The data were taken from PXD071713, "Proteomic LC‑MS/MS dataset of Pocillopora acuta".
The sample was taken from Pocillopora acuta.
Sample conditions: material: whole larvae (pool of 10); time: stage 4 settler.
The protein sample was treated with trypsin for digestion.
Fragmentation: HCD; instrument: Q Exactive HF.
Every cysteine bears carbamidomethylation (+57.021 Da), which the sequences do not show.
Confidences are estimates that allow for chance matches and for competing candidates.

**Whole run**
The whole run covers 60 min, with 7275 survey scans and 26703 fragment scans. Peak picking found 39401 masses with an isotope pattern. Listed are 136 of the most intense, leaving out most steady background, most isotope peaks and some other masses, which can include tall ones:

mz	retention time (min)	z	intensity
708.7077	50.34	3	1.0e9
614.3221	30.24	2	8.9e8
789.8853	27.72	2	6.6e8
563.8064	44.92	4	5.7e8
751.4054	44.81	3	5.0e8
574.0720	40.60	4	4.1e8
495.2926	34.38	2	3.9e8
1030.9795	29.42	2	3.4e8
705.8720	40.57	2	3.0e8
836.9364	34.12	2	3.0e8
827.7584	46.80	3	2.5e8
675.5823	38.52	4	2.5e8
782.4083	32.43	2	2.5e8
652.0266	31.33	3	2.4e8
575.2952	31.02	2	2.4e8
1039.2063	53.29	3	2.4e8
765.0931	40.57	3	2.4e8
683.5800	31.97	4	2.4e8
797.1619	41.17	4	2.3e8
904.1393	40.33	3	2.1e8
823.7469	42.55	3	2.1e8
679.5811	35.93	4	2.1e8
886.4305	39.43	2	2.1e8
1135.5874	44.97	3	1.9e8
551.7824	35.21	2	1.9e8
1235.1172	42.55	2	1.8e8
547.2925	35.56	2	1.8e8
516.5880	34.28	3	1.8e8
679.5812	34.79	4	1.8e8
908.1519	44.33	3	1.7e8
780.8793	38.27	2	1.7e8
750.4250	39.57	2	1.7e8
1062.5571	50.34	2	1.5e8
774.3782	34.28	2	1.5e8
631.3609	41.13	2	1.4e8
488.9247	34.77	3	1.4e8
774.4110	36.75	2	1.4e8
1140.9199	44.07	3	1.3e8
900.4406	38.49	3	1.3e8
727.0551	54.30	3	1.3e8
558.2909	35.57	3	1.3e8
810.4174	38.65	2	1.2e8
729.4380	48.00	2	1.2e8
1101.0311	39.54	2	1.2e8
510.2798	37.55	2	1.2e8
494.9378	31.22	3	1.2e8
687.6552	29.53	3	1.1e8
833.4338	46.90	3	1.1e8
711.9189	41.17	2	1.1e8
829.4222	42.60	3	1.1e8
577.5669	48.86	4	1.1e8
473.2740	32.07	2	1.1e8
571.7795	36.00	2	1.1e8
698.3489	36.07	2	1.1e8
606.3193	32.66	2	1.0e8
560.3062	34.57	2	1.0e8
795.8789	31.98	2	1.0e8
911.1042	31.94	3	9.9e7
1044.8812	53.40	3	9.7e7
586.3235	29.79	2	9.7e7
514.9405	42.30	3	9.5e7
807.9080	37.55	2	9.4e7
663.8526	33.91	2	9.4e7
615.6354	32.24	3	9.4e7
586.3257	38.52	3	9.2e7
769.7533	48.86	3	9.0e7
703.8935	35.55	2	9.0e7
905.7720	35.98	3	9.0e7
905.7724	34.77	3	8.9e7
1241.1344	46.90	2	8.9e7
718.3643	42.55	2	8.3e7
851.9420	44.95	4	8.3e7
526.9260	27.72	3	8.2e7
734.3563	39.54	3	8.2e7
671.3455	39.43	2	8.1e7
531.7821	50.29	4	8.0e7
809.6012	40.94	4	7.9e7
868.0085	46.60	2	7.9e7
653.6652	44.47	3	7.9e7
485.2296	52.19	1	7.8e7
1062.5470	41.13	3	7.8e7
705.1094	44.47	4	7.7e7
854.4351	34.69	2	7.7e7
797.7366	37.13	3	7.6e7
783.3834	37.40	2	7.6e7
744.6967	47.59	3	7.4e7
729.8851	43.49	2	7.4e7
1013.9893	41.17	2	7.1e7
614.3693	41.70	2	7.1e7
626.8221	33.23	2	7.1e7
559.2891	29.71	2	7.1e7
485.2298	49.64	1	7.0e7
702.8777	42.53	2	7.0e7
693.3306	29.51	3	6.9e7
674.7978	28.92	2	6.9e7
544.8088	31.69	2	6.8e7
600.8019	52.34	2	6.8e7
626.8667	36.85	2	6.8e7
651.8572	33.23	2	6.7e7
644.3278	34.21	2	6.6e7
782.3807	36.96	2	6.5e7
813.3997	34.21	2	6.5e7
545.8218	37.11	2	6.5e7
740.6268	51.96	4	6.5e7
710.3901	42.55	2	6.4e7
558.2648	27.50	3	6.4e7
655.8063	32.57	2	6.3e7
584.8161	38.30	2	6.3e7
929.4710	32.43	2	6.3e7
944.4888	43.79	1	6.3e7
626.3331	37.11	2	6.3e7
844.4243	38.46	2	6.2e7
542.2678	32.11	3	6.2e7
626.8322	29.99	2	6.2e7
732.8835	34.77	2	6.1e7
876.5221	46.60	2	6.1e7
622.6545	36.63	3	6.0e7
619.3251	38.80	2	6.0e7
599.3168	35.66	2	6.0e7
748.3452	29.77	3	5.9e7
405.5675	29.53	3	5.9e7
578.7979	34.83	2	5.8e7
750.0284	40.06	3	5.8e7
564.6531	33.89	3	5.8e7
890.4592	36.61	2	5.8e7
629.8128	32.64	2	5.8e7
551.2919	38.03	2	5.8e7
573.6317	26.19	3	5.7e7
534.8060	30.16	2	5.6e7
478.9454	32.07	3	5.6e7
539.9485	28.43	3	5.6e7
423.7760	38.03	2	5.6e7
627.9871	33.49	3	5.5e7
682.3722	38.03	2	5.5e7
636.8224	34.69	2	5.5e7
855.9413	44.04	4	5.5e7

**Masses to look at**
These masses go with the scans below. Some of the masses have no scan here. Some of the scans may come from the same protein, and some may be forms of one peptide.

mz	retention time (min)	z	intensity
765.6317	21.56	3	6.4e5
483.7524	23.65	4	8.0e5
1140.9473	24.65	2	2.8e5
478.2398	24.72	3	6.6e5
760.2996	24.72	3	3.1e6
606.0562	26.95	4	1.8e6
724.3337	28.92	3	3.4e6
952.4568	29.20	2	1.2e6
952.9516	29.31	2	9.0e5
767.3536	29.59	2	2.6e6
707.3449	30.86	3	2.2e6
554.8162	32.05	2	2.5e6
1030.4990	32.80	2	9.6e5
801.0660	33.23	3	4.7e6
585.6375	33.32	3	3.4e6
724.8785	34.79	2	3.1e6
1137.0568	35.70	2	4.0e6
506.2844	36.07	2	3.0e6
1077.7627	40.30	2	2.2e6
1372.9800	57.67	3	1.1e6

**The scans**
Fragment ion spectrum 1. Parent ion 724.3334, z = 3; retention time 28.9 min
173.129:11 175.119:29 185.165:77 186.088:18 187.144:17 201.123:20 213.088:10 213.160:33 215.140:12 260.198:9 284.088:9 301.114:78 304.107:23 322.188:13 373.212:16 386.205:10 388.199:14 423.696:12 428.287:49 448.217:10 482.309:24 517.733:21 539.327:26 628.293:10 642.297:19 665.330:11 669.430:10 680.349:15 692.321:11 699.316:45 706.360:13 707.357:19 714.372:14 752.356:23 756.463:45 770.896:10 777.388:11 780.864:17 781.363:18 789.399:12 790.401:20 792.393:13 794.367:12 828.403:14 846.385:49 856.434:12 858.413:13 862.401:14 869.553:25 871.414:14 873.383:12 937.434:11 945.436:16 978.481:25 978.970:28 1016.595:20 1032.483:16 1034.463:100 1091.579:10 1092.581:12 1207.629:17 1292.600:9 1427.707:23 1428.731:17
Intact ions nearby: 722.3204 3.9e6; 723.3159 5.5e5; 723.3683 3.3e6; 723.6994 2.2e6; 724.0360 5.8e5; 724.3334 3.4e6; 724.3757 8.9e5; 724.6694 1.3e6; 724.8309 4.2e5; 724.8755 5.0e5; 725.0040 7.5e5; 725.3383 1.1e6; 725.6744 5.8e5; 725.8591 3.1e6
Peak annotations:
175.119  y(1)
423.696  y(8)(2+)
448.217  b(4)
642.297  y(6)
699.316  y(7)
752.356  y(15)(2+)
780.864  y(16)(2+)
781.363  y(16)(2+) 13C
846.385  y(8)
862.401  b(17)(2+)
1032.483  y(10)
1292.600  y(12)
Possible peptides:
* GKDFYGPGGPYSVFGGHDASR | very high, 99%
From: Cytochrome b5 heme-binding domain-containing protein (pdam_00021537, A0A3M6V3E2, Pocillopora damicornis)

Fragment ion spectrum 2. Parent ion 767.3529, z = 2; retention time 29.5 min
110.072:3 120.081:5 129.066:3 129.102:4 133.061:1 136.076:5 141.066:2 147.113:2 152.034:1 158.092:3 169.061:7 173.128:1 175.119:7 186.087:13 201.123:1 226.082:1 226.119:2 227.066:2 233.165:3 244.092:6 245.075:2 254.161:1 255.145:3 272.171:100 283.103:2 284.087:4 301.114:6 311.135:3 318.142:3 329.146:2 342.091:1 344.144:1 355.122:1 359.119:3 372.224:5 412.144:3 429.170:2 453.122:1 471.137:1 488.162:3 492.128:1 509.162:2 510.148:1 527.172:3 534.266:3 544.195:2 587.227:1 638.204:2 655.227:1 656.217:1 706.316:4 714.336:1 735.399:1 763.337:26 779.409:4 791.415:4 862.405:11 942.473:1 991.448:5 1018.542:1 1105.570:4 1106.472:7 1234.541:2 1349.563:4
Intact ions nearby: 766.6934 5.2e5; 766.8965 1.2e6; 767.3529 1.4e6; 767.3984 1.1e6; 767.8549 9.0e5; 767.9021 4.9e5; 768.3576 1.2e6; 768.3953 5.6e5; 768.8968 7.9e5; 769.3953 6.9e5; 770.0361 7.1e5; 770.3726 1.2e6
Peak annotations:
120.081  Imm-F
129.102  y(1)-H2O
136.076  Imm-Y
147.113  y(1)
158.092  a(2)
169.061  b(2)-NH3
186.087  b(2)
283.103  b(3)-NH3
372.224  y(3)
412.144  b(4)-NH3
429.170  b(4)
779.409  y(6)
942.473  y(7)
Possible peptides:
* NANEYYPYFPQK | very high, 99%
From: Uncharacterized protein (PMEA_00028557, A0AAU9VZM7, Pocillopora meandrina)

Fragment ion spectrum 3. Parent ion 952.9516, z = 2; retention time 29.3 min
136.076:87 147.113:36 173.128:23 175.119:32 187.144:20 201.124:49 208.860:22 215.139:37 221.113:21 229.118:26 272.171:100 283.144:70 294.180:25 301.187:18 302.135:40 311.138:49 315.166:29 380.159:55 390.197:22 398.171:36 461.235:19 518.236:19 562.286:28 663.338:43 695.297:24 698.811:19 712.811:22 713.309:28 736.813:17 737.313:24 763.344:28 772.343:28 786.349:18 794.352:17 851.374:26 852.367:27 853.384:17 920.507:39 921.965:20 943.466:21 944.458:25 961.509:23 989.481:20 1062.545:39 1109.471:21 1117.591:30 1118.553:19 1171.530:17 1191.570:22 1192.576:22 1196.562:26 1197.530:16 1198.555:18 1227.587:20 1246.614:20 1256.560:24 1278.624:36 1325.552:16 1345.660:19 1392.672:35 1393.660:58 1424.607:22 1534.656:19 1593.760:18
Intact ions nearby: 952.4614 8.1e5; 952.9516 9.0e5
Peak annotations:
136.076  Imm-Y
147.113  y(1)
283.144  a(2)
311.138  b(2)
380.159  b(3)-H2O
390.197  y(3)
398.171  b(3)
461.235  y(4)
562.286  y(5)
663.338  y(6)
695.297  b(6)-H2O
713.309  b(6)
943.466  y(9)-H2O
944.458  y(9)-NH3
961.509  y(9)
1062.545  y(10)
1191.570  y(11)
1192.576  y(11) 13C
1278.624  y(12)
1393.660  y(13)
1593.760  y(15)
Possible peptides:
* YFSIN[+0.9840]SETGQITTANEK with an M+1 precursor | high, 90%
From: Uncharacterized protein (PMEA_00028557, A0AAU9VZM7, Pocillopora meandrina)

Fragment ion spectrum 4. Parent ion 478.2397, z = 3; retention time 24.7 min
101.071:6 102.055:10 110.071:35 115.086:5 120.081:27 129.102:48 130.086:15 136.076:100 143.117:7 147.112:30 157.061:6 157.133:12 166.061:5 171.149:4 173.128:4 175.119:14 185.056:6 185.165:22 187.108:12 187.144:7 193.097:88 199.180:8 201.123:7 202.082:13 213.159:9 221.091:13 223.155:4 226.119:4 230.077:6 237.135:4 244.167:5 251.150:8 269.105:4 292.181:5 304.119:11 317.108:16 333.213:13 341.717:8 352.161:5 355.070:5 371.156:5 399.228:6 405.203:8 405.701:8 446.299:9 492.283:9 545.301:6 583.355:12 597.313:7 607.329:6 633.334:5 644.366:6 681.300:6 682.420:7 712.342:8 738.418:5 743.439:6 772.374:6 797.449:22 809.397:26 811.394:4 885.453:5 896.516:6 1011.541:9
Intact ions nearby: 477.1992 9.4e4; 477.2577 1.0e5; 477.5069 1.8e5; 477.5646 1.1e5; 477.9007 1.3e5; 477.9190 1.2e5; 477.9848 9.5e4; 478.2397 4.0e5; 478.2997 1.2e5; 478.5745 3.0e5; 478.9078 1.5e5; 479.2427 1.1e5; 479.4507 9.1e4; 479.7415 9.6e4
Peak annotations:
110.071  Imm-H
129.102  y(1)-H2O
130.086  y(1)-NH3
136.076  Imm-Y
147.112  y(1)
173.128  int. IS-CO
187.108  int. SV
193.097  a(2)
201.123  int. IS
202.082  int. SN
221.091  b(2)
223.155  int. HI-CO
230.077  int. ND
237.135  int. VH
251.150  int. HI
292.181  y(5)(2+)
317.108  int. SND
333.213  y(3)
341.717  y(6)(2+)
352.161  int. DVH
399.228  y(7)(2+)
446.299  y(4)
583.355  y(5)
682.420  y(6)
797.449  y(7)
896.516  y(8)
1011.541  y(9)
Possible peptides:
* GYSNDVDVHISVK | very high, 99%
From: Uncharacterized protein (PMEA_00028557, A0AAU9VZM7, Pocillopora meandrina)

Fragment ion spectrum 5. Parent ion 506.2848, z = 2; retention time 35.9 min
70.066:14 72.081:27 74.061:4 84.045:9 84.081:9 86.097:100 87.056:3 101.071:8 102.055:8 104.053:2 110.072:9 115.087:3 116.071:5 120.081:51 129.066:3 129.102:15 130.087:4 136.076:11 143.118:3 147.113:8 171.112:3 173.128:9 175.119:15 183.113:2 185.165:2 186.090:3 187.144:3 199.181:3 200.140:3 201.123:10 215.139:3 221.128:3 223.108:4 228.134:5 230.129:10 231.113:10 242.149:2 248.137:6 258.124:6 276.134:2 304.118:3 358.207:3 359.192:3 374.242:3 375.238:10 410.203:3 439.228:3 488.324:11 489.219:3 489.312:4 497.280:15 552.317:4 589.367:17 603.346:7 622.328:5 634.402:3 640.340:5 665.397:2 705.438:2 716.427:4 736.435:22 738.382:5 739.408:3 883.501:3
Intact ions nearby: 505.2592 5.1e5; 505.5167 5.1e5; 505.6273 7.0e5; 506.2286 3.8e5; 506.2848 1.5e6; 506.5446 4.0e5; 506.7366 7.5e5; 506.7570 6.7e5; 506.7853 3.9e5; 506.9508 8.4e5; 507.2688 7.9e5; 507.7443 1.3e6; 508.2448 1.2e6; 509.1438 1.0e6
Peak annotations:
72.081  Imm-V
74.061  Imm-T
84.045  Imm-Q-NH3
86.097  Imm-L/I
101.071  a(1)
120.081  Imm-F
173.128  int. TV-CO
175.119  y(1)
183.113  int. TV-H2O
187.144  int. TL-CO
201.123  int. TV
215.139  int. TL
248.137  a(2)
258.124  b(2)-H2O
276.134  b(2)
358.207  y(3)-NH3
375.238  y(3)
488.324  y(4)
497.280  precursor-H2O(2+)
589.367  y(5)
736.435  y(6)
738.382  b(6)
883.501  y(7)
Possible peptides:
* QFFTLTVR | very high, 99%
From: Uncharacterized protein (PMEA_00028557, A0AAU9VZM7, Pocillopora meandrina)

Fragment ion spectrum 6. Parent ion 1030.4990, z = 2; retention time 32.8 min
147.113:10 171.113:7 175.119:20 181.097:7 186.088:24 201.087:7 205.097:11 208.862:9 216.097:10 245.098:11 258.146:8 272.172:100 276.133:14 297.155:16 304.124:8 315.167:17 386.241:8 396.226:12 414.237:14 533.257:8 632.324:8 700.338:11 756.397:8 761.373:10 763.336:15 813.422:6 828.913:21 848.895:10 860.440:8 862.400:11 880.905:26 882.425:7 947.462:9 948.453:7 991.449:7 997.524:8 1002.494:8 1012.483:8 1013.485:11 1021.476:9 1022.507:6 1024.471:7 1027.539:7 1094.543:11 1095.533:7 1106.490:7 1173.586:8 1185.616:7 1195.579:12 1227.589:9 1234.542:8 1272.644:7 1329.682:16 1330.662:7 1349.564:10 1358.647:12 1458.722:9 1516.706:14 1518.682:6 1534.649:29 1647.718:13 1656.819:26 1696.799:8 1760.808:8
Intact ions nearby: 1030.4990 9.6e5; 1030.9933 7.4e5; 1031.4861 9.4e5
Peak annotations:
147.113  y(1)
186.088  b(2)
258.146  y(2)-NH3
396.226  b(4)
533.257  y(4)
632.324  y(5)
761.373  y(6)
860.440  y(7)
880.905  y(15)(2+)
947.462  y(8)
1021.476  precursor-NH3(2+)
1094.543  y(9)
1195.579  y(10)
1358.647  y(11)
1516.706  y(13)
1696.799  y(15)-CH4SO
1760.808  y(15)
Possible peptides:
* ANIPM[+15.9949]GTYTFSVEVEEQK with an M+1 precursor | high, 85%
From: Uncharacterized protein (PMEA_00028557, A0AAU9VZM7, Pocillopora meandrina)

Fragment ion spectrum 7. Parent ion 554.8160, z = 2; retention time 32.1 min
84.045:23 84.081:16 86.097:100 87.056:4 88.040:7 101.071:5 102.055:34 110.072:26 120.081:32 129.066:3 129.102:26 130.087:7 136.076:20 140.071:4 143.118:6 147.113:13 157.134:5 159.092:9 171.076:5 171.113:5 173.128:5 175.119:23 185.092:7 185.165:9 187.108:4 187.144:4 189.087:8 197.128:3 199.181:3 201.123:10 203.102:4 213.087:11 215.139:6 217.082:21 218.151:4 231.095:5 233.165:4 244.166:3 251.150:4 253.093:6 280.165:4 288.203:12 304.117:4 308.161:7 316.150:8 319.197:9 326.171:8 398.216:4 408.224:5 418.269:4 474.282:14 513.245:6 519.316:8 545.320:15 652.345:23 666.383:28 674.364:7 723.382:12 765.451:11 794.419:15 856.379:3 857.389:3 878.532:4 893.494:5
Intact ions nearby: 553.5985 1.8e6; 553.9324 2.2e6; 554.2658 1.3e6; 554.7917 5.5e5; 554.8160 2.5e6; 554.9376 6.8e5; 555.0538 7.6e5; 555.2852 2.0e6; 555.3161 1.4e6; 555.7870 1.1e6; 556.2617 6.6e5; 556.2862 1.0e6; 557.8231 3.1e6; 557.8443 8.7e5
Peak annotations:
84.045  Imm-E-H2O
84.081  Imm-K-NH3
86.097  Imm-L/I
102.055  a(1)
120.081  Imm-F
129.102  y(1)-H2O
130.087  y(1)-NH3
147.113  y(1)
187.144  int. TL-CO
197.128  int. TL-H2O
201.123  y(2)-NH3
203.102  a(2)
213.087  b(2)-H2O
215.139  int. TL
218.151  y(2)
231.095  b(2)
251.150  y(5)-H2O(2+)
319.197  y(3)
326.171  b(3)-H2O
418.269  y(4)
519.316  y(5)
666.383  y(6)
765.451  y(7)
878.532  y(8)
Possible peptides:
* ETLVFTVTAK | very high, 99%
From: Uncharacterized protein (PMEA_00028557, A0AAU9VZM7, Pocillopora meandrina)
Probably co-isolated: FLHDVEDEEAWIR (3+, m/z 553.60): y(1) 175.119, y(2) 288.203, b(3) 398.216, y(3) 474.282, b(4) 513.245, y(4) 545.320, y(5) 674.364, b(7) 856.379

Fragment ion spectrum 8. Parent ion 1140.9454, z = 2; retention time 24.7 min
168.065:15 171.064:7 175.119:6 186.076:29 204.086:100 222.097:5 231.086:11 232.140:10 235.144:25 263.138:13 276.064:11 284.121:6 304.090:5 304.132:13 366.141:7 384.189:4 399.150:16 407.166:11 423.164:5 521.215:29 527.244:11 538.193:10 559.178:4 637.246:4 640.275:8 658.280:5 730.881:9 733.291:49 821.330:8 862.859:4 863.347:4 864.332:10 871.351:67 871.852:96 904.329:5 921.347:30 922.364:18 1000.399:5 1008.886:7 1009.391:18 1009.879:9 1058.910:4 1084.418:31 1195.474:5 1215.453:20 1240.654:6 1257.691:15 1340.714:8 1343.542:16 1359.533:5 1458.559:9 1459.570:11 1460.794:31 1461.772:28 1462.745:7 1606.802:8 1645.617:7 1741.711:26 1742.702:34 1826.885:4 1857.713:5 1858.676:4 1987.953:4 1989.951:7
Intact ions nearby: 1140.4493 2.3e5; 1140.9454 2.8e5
Peak annotations:
175.119  y(1)
232.140  y(2)
235.144  a(2)
263.138  b(2)
399.150  int. DPGE
423.164  b(3)
521.215  y(4)
527.244  int. PGEDK
538.193  b(4)
559.178  int. PDCEG
733.291  y(6)
864.332  y(7)
871.351  y(15)(2+)
871.852  y(15)(2+) 13C
904.329  y(8)-NH3
921.347  y(8)
1008.886  y(17)(2+)
1009.391  y(17)(2+) 13C
1084.418  y(9)
1195.474  b(10)
1215.453  y(10)
1343.542  y(11)
1458.559  y(12)
1459.570  y(12) 13C
1741.711  y(15)
1742.702  y(15) 13C
Possible peptides:
* YVCDPGEDKMYGMPDCEGR with an M+2 precursor | very high, 99%
From: P-type domain-containing protein (PMEA_00008508, A0AAU9WMZ0, Pocillopora meandrina)

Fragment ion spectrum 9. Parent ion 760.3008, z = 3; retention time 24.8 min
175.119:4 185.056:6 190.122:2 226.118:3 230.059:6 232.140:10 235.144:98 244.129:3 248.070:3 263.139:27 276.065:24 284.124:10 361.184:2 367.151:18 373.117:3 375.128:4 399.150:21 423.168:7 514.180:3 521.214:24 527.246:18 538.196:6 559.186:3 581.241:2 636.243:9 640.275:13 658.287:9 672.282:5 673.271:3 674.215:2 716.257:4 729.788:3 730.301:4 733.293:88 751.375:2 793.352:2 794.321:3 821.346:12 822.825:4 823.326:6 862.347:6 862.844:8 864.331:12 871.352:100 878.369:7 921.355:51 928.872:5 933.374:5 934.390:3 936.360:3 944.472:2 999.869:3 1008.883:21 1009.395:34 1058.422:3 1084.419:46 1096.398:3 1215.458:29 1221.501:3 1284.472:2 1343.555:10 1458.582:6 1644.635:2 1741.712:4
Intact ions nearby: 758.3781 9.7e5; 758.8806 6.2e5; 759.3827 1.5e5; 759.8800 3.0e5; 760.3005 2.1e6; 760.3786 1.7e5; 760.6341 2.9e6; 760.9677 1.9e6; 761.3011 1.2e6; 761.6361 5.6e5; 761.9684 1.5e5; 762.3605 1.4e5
Peak annotations:
175.119  y(1)
232.140  y(2)
235.144  a(2)
244.129  int. DK
248.070  int. CD-CO
263.139  b(2)
276.065  int. CD
284.124  int. PGE
361.184  y(3)
367.151  y(6)(2+)
373.117  int. CDP
399.150  int. DPGE
423.168  b(3)
521.214  y(4)
527.246  int. PGEDK
538.196  b(4)
636.243  y(5)
658.287  int. PGEDKM
672.282  y(11)(2+)
729.788  y(12)(2+)
733.293  y(6)
794.321  y(13)(2+)
822.825  y(14)(2+)
823.326  y(14)(2+) 13C
862.347  y(15)-H2O(2+)
862.844  y(15)-NH3(2+)
864.331  y(7)
871.352  y(15)(2+)
921.355  y(8)
928.872  y(16)(2+)
999.869  y(17)-H2O(2+)
1008.883  y(17)(2+)
1058.422  y(18)(2+)
1084.419  y(9)
1215.458  y(10)
1343.555  y(11)
1458.582  y(12)
1644.635  y(14)
1741.712  y(15)
Possible peptides:
* YVCDPGEDKMYGMPDCEGR | very high, 99%
From: P-type domain-containing protein (PMEA_00008508, A0AAU9WMZ0, Pocillopora meandrina)

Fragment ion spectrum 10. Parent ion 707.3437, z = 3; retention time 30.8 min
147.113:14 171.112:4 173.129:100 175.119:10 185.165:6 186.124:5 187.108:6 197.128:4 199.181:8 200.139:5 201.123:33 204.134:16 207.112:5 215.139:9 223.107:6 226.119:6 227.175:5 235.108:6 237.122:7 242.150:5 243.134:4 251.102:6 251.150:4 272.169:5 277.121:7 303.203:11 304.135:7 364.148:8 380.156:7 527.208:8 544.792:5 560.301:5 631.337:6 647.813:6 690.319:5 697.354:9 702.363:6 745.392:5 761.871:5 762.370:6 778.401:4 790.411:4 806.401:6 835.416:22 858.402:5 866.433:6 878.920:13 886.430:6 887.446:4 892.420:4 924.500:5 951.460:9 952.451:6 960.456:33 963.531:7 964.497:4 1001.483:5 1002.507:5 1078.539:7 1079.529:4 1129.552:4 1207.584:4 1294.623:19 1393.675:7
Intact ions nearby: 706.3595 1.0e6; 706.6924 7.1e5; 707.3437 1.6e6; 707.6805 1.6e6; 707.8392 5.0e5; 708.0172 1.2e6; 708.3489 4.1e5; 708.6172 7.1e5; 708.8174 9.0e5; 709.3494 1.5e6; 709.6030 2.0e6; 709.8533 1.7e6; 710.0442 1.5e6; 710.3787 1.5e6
Peak annotations:
147.113  y(1)
173.129  a(2)
186.124  y(2)-H2O
187.108  y(2)-NH3
201.123  b(2)
204.134  y(2)
207.112  int. SF-CO
223.107  int. YS-CO
235.108  int. SF
251.102  int. YS
303.203  y(3)
364.148  int. SFE
527.208  int. YSFE
560.301  y(5)
631.337  y(6)
647.813  y(12)(2+)
697.354  y(13)(2+)
761.871  y(14)(2+)
762.370  y(14)(2+) 13C
778.401  y(7)
835.416  y(8)
878.920  y(16)(2+)
951.460  y(17)-H2O(2+)
960.456  y(17)(2+)
963.531  y(9)
1001.483  y(18)-NH3(2+)
1078.539  y(10)
1207.584  y(11)
1294.623  y(12)
1393.675  y(13)
Possible peptides:
* TVYSFEVSEDKGFAQEVGK | very high, 99%
From: Uncharacterized protein (PMEA_00028557, A0AAU9VZM7, Pocillopora meandrina)

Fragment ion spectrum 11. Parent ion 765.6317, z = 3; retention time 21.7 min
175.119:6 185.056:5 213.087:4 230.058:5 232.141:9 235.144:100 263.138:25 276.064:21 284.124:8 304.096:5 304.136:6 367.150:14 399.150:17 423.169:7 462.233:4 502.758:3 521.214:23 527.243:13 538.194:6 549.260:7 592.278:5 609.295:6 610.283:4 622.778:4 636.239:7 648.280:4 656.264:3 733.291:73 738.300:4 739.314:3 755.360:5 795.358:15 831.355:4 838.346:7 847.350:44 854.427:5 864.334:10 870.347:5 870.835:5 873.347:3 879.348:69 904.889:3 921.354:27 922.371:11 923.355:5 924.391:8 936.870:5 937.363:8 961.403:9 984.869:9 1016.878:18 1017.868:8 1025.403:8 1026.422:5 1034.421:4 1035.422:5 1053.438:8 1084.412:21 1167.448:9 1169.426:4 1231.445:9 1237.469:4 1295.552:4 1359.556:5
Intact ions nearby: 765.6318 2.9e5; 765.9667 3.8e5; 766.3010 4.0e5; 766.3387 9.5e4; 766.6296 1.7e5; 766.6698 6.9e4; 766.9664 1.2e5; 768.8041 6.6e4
Against scan 9, the neutral mass is about 15.99 Da heavier. Shared peaks include that scan's y(2), y(4), y(5), y(6), y(6)(2+), y(7), y(8) and y(9). Shifted by that mass, divided by the ion's charge: that scan's y(10) to 1231.445, y(11) to 1359.556, y(15)(2+) to 879.348, y(16)(2+) to 936.870, y(17)(2+) to 1016.878.
Peak annotations:
175.119  y(1)
213.087  int. DP
232.141  y(2)
235.144  a(2)
263.138  b(2)
276.064  int. CD
284.124  int. PGE
367.150  y(6)(2+)
399.150  int. DPGE
423.169  b(3)
521.214  y(4)
527.243  int. PGEDK
538.194  b(4)
636.239  y(5)
733.291  y(6)
847.350  y(15)-CH4SO(2+)
864.334  y(7)
870.347  y(15)-H2O(2+)
870.835  y(15)-NH3(2+)
879.348  y(15)(2+)
921.354  y(8)
936.870  y(16)(2+)
1016.878  y(17)(2+)
1084.412  y(9)
1167.448  y(10)-CH4SO
1231.445  y(10)
1295.552  y(11)-CH4SO
1359.556  y(11)
Possible peptides:
* YVCDPGEDKM[+15.9949]YGMPDCEGR | very high, 99%
From: P-type domain-containing protein (PMEA_00008508, A0AAU9WMZ0, Pocillopora meandrina)

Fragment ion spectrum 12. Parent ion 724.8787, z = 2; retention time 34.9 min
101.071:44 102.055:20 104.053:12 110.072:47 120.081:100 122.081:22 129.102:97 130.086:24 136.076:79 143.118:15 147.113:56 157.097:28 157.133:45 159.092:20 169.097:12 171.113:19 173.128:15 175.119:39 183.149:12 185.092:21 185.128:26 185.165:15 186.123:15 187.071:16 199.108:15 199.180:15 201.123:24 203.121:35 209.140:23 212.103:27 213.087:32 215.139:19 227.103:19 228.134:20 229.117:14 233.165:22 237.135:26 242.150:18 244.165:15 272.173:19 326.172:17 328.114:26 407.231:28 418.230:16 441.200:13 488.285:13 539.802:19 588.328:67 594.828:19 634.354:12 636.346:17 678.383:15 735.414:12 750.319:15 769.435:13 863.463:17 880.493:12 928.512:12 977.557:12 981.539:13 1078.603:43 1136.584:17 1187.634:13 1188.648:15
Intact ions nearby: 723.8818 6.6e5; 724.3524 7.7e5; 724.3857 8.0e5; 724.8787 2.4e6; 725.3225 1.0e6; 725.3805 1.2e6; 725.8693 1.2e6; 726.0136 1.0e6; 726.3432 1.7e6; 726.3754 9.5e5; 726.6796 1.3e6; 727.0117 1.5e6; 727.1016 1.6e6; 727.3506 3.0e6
Peak annotations:
120.081  Imm-F
129.102  y(1)-H2O
130.086  y(1)-NH3
136.076  Imm-Y
147.113  y(1)
187.071  b(2)
407.231  y(3)
539.802  y(9)(2+)
588.328  y(10)(2+)
634.354  y(5)
863.463  y(7)-NH3
880.493  y(7)
981.539  y(8)
1078.603  y(9)
Possible peptides:
* ADSPPTFVNLPYK | high, 90%
From: Uncharacterized protein (PMEA_00028557, A0AAU9VZM7, Pocillopora meandrina)

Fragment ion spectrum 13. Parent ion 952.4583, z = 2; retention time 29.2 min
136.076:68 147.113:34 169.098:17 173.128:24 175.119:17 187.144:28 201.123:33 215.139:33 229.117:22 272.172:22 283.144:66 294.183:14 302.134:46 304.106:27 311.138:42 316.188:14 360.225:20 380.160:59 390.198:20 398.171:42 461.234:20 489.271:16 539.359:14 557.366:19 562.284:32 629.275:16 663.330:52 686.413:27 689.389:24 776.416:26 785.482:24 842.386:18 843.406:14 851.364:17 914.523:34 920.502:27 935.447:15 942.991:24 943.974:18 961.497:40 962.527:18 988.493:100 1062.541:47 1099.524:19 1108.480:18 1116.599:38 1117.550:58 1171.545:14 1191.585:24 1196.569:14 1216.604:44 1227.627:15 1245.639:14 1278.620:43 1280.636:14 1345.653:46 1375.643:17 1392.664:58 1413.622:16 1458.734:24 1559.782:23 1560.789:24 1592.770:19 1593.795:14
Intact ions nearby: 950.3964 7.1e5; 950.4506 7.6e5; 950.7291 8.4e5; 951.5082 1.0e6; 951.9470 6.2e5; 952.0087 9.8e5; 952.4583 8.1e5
Peak annotations:
136.076  Imm-Y
147.113  y(1)
283.144  a(2)
311.138  b(2)
316.188  int. ITT
380.160  b(3)-H2O
390.198  y(3)
398.171  b(3)
461.234  y(4)
562.284  y(5)
663.330  y(6)
776.416  y(7)
961.497  y(9)
1062.541  y(10)
1191.585  y(11)
1278.620  y(12)
1375.643  y(13)-NH3
1392.664  y(13)
1592.770  y(15)
Possible peptides:
* YFSINSETGQITTANEK with an M+1 precursor | very high, 99%
From: Uncharacterized protein (PMEA_00028557, A0AAU9VZM7, Pocillopora meandrina)

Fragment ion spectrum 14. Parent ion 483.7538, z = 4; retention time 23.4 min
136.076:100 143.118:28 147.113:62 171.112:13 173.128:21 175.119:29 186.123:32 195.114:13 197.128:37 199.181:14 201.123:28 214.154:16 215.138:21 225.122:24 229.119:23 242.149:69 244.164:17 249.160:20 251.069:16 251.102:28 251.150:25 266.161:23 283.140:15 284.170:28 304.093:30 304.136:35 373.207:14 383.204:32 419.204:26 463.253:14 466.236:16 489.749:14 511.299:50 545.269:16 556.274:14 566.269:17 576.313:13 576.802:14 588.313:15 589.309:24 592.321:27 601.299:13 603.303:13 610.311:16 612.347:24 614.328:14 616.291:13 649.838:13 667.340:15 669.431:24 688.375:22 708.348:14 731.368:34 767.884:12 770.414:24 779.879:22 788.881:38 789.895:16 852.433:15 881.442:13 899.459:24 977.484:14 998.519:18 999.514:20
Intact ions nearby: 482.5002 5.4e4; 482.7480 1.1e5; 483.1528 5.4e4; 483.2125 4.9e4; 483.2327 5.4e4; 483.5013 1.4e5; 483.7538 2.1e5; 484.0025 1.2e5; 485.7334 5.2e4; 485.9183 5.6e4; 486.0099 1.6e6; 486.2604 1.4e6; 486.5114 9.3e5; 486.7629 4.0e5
Peak annotations:
136.076  Imm-Y
143.118  int. GI-CO
147.113  y(1)
171.112  int. GI
186.123  int. GK
201.123  int. ID-CO
214.154  a(2)
225.122  b(2)-NH3
229.119  int. ID
242.149  b(2)
251.150  int. IH
266.161  y(2)-H2O
284.170  y(2)
511.299  y(5)
592.321  y(12)(2+)
612.347  y(6)
616.291  b(5)-NH3
649.838  y(13)(2+)
731.368  y(14)(2+)
770.414  y(8)
779.879  y(15)-H2O(2+)
788.881  y(15)(2+)
881.442  y(9)-H2O
899.459  y(9)
998.519  y(10)
999.514  y(10) 13C
Possible peptides:
* LQIDYN[+0.9840]GKVEGTTGGIHK with an M+1 precursor | high, 90%
From: Uncharacterized protein (PMEA_00028557, A0AAU9VZM7, Pocillopora meandrina)

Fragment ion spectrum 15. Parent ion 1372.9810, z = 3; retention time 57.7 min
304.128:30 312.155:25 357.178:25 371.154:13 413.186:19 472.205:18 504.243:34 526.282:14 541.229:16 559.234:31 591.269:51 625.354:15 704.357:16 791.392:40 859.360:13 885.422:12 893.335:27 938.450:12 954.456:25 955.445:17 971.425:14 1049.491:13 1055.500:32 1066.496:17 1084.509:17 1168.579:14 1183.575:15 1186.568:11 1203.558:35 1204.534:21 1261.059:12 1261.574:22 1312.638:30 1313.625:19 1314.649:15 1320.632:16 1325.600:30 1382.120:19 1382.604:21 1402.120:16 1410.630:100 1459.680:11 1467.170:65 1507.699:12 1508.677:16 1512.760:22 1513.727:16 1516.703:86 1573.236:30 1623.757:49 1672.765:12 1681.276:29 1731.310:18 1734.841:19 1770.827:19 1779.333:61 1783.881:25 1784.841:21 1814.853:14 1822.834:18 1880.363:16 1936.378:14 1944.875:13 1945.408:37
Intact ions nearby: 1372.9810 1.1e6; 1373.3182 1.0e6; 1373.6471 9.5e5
Peak annotations:
312.155  int. PVD
357.178  b(3)
472.205  b(4)
504.243  y(5)
526.282  int. PVDTI
541.229  b(5)-H2O
559.234  b(5)
591.269  y(6)
625.354  int. PVDTIV
704.357  y(7)
791.392  y(8)
954.456  y(9)
971.425  b(9)
1055.500  y(10)
1066.496  b(10)-H2O
1084.509  b(10)
1168.579  y(11)
1183.575  b(11)
1203.558  y(22)(2+)
1261.059  y(23)(2+)
1312.638  y(13)
1325.600  y(24)(2+)
1382.120  y(25)(2+)
1402.120  y(26)-NH3(2+)
1410.630  y(26)(2+)
1467.170  y(27)(2+)
1507.699  y(28)-H2O(2+)
1512.760  y(15)
1516.703  y(28)(2+)
1573.236  y(29)(2+)
1623.757  y(30)(2+)
1672.765  y(31)-NH3(2+)
1681.276  y(31)(2+)
1770.827  y(33)-NH3(2+)
1779.333  y(33)(2+)
1783.881  y(17)
1822.834  y(34)(2+)
1880.363  y(35)(2+)
1936.378  y(36)-NH3(2+)
1944.875  y(36)(2+)
Possible peptides:
* VQEDSPVDTIVLGLEDCFAEDRDTVGSLTYSISGGNEK with an M+1 precursor | very high, 99%
From: Uncharacterized protein (PMEA_00028557, A0AAU9VZM7, Pocillopora meandrina)

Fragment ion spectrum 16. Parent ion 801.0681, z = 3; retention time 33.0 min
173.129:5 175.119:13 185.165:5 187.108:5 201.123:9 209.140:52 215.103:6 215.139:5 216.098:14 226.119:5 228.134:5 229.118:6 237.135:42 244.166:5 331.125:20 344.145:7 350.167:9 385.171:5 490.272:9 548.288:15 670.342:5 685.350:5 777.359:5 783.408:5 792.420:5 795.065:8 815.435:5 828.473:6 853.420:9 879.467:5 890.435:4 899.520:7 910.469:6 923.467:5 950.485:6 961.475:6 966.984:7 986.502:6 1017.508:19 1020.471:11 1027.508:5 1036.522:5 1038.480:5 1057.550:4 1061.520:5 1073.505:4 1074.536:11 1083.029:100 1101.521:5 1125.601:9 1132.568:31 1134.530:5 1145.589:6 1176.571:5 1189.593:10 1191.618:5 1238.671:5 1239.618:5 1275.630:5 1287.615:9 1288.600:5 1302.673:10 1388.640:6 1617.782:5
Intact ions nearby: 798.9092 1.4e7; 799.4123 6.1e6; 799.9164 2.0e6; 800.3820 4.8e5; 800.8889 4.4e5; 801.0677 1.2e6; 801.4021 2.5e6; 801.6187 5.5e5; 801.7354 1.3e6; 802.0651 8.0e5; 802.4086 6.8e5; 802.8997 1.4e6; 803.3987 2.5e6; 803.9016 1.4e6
Peak annotations:
216.098  b(2)
331.125  b(3)
490.272  y(4)
795.065  precursor-H2O(3+)
879.467  y(15)(2+)
961.475  y(8)
986.502  y(17)(2+)
1027.508  y(18)-NH3(2+)
1057.550  y(9)-NH3
1189.593  y(10)
1238.671  y(11)-CH4SO
1302.673  y(11)
Possible peptides:
* TNDVDVEINVIDINDNKPVM[+15.9949]K | high, 90%
From: Uncharacterized protein (PMEA_00028557, A0AAU9VZM7, Pocillopora meandrina)

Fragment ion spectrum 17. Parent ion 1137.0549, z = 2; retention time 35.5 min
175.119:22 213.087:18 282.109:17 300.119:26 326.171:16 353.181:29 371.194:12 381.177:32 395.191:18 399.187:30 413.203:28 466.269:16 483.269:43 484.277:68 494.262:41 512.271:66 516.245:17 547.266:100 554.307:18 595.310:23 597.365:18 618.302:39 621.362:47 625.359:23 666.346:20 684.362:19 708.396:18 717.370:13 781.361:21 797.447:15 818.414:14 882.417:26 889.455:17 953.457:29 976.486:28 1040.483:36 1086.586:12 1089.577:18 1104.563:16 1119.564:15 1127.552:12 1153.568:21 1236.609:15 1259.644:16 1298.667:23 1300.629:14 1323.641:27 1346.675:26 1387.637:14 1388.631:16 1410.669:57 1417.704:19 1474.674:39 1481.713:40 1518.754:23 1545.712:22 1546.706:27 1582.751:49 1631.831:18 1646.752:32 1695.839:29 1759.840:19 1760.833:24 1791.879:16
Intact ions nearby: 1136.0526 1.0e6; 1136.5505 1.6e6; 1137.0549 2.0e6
Peak annotations:
175.119  y(1)
516.245  b(5)-H2O
953.457  y(8)
1040.483  b(20)-H2O(2+)
1127.552  precursor-H2O(2+)
Possible peptides:
* LSAFDGDVGDKITYTLSENAR with an M+1 precursor | low, 50%
From: Uncharacterized protein (PMEA_00028557, A0AAU9VZM7, Pocillopora meandrina), if the peptide is right

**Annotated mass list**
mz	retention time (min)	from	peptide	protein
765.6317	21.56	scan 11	YVCDPGEDKM[+15.9949]YGMPDCEGR	P-type domain-containing protein (A0AAU9WMZ0)
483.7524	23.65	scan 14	LQIDYN[+0.9840]GKVEGTTGGIHK with an M+1 precursor	Uncharacterized protein (A0AAU9VZM7)
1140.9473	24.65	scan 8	YVCDPGEDKMYGMPDCEGR with an M+2 precursor	P-type domain-containing protein (A0AAU9WMZ0)
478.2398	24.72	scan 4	GYSNDVDVHISVK	Uncharacterized protein (A0AAU9VZM7)
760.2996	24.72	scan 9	YVCDPGEDKMYGMPDCEGR	P-type domain-containing protein (A0AAU9WMZ0)
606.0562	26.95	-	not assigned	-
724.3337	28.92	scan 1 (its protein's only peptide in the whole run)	GKDFYGPGGPYSVFGGHDASR	Cytochrome b5 heme-binding domain-containing protein (A0A3M6V3E2) (rests on one peptide)
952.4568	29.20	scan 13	YFSINSETGQITTANEK with an M+1 precursor	Uncharacterized protein (A0AAU9VZM7)
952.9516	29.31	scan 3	YFSIN[+0.9840]SETGQITTANEK with an M+1 precursor	Uncharacterized protein (A0AAU9VZM7)
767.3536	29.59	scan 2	NANEYYPYFPQK	Uncharacterized protein (A0AAU9VZM7)
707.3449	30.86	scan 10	TVYSFEVSEDKGFAQEVGK	Uncharacterized protein (A0AAU9VZM7)
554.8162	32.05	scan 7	ETLVFTVTAK	Uncharacterized protein (A0AAU9VZM7)
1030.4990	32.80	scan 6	ANIPM[+15.9949]GTYTFSVEVEEQK with an M+1 precursor	Uncharacterized protein (A0AAU9VZM7)
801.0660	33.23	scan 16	TNDVDVEINVIDINDNKPVM[+15.9949]K	Uncharacterized protein (A0AAU9VZM7)
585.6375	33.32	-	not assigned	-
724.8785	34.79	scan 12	ADSPPTFVNLPYK	Uncharacterized protein (A0AAU9VZM7)
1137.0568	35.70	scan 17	LSAFDGDVGDKITYTLSENAR with an M+1 precursor (uncertain)	Uncharacterized protein (A0AAU9VZM7), if the peptide is right
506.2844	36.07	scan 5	QFFTLTVR	Uncharacterized protein (A0AAU9VZM7)
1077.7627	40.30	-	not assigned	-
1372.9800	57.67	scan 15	VQEDSPVDTIVLGLEDCFAEDRDTVGSLTYSISGGNEK with an M+1 precursor	Uncharacterized protein (A0AAU9VZM7)

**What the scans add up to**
- Scans 2, 3, 4, 5, 6, 7, 10, 12, 13, 14, 15 and 16: 11 peptides of Uncharacterized protein (PMEA_00028557, A0AAU9VZM7, Pocillopora meandrina). These scans cover residues 138-175, 664-676, 1013-1022, 1298-1316, 1773-1780, 1790-1810, 1988-2012, 2792-2808, 3341-3358 and 3939-3956 of its 4492 residues. Scan 17 may belong here too.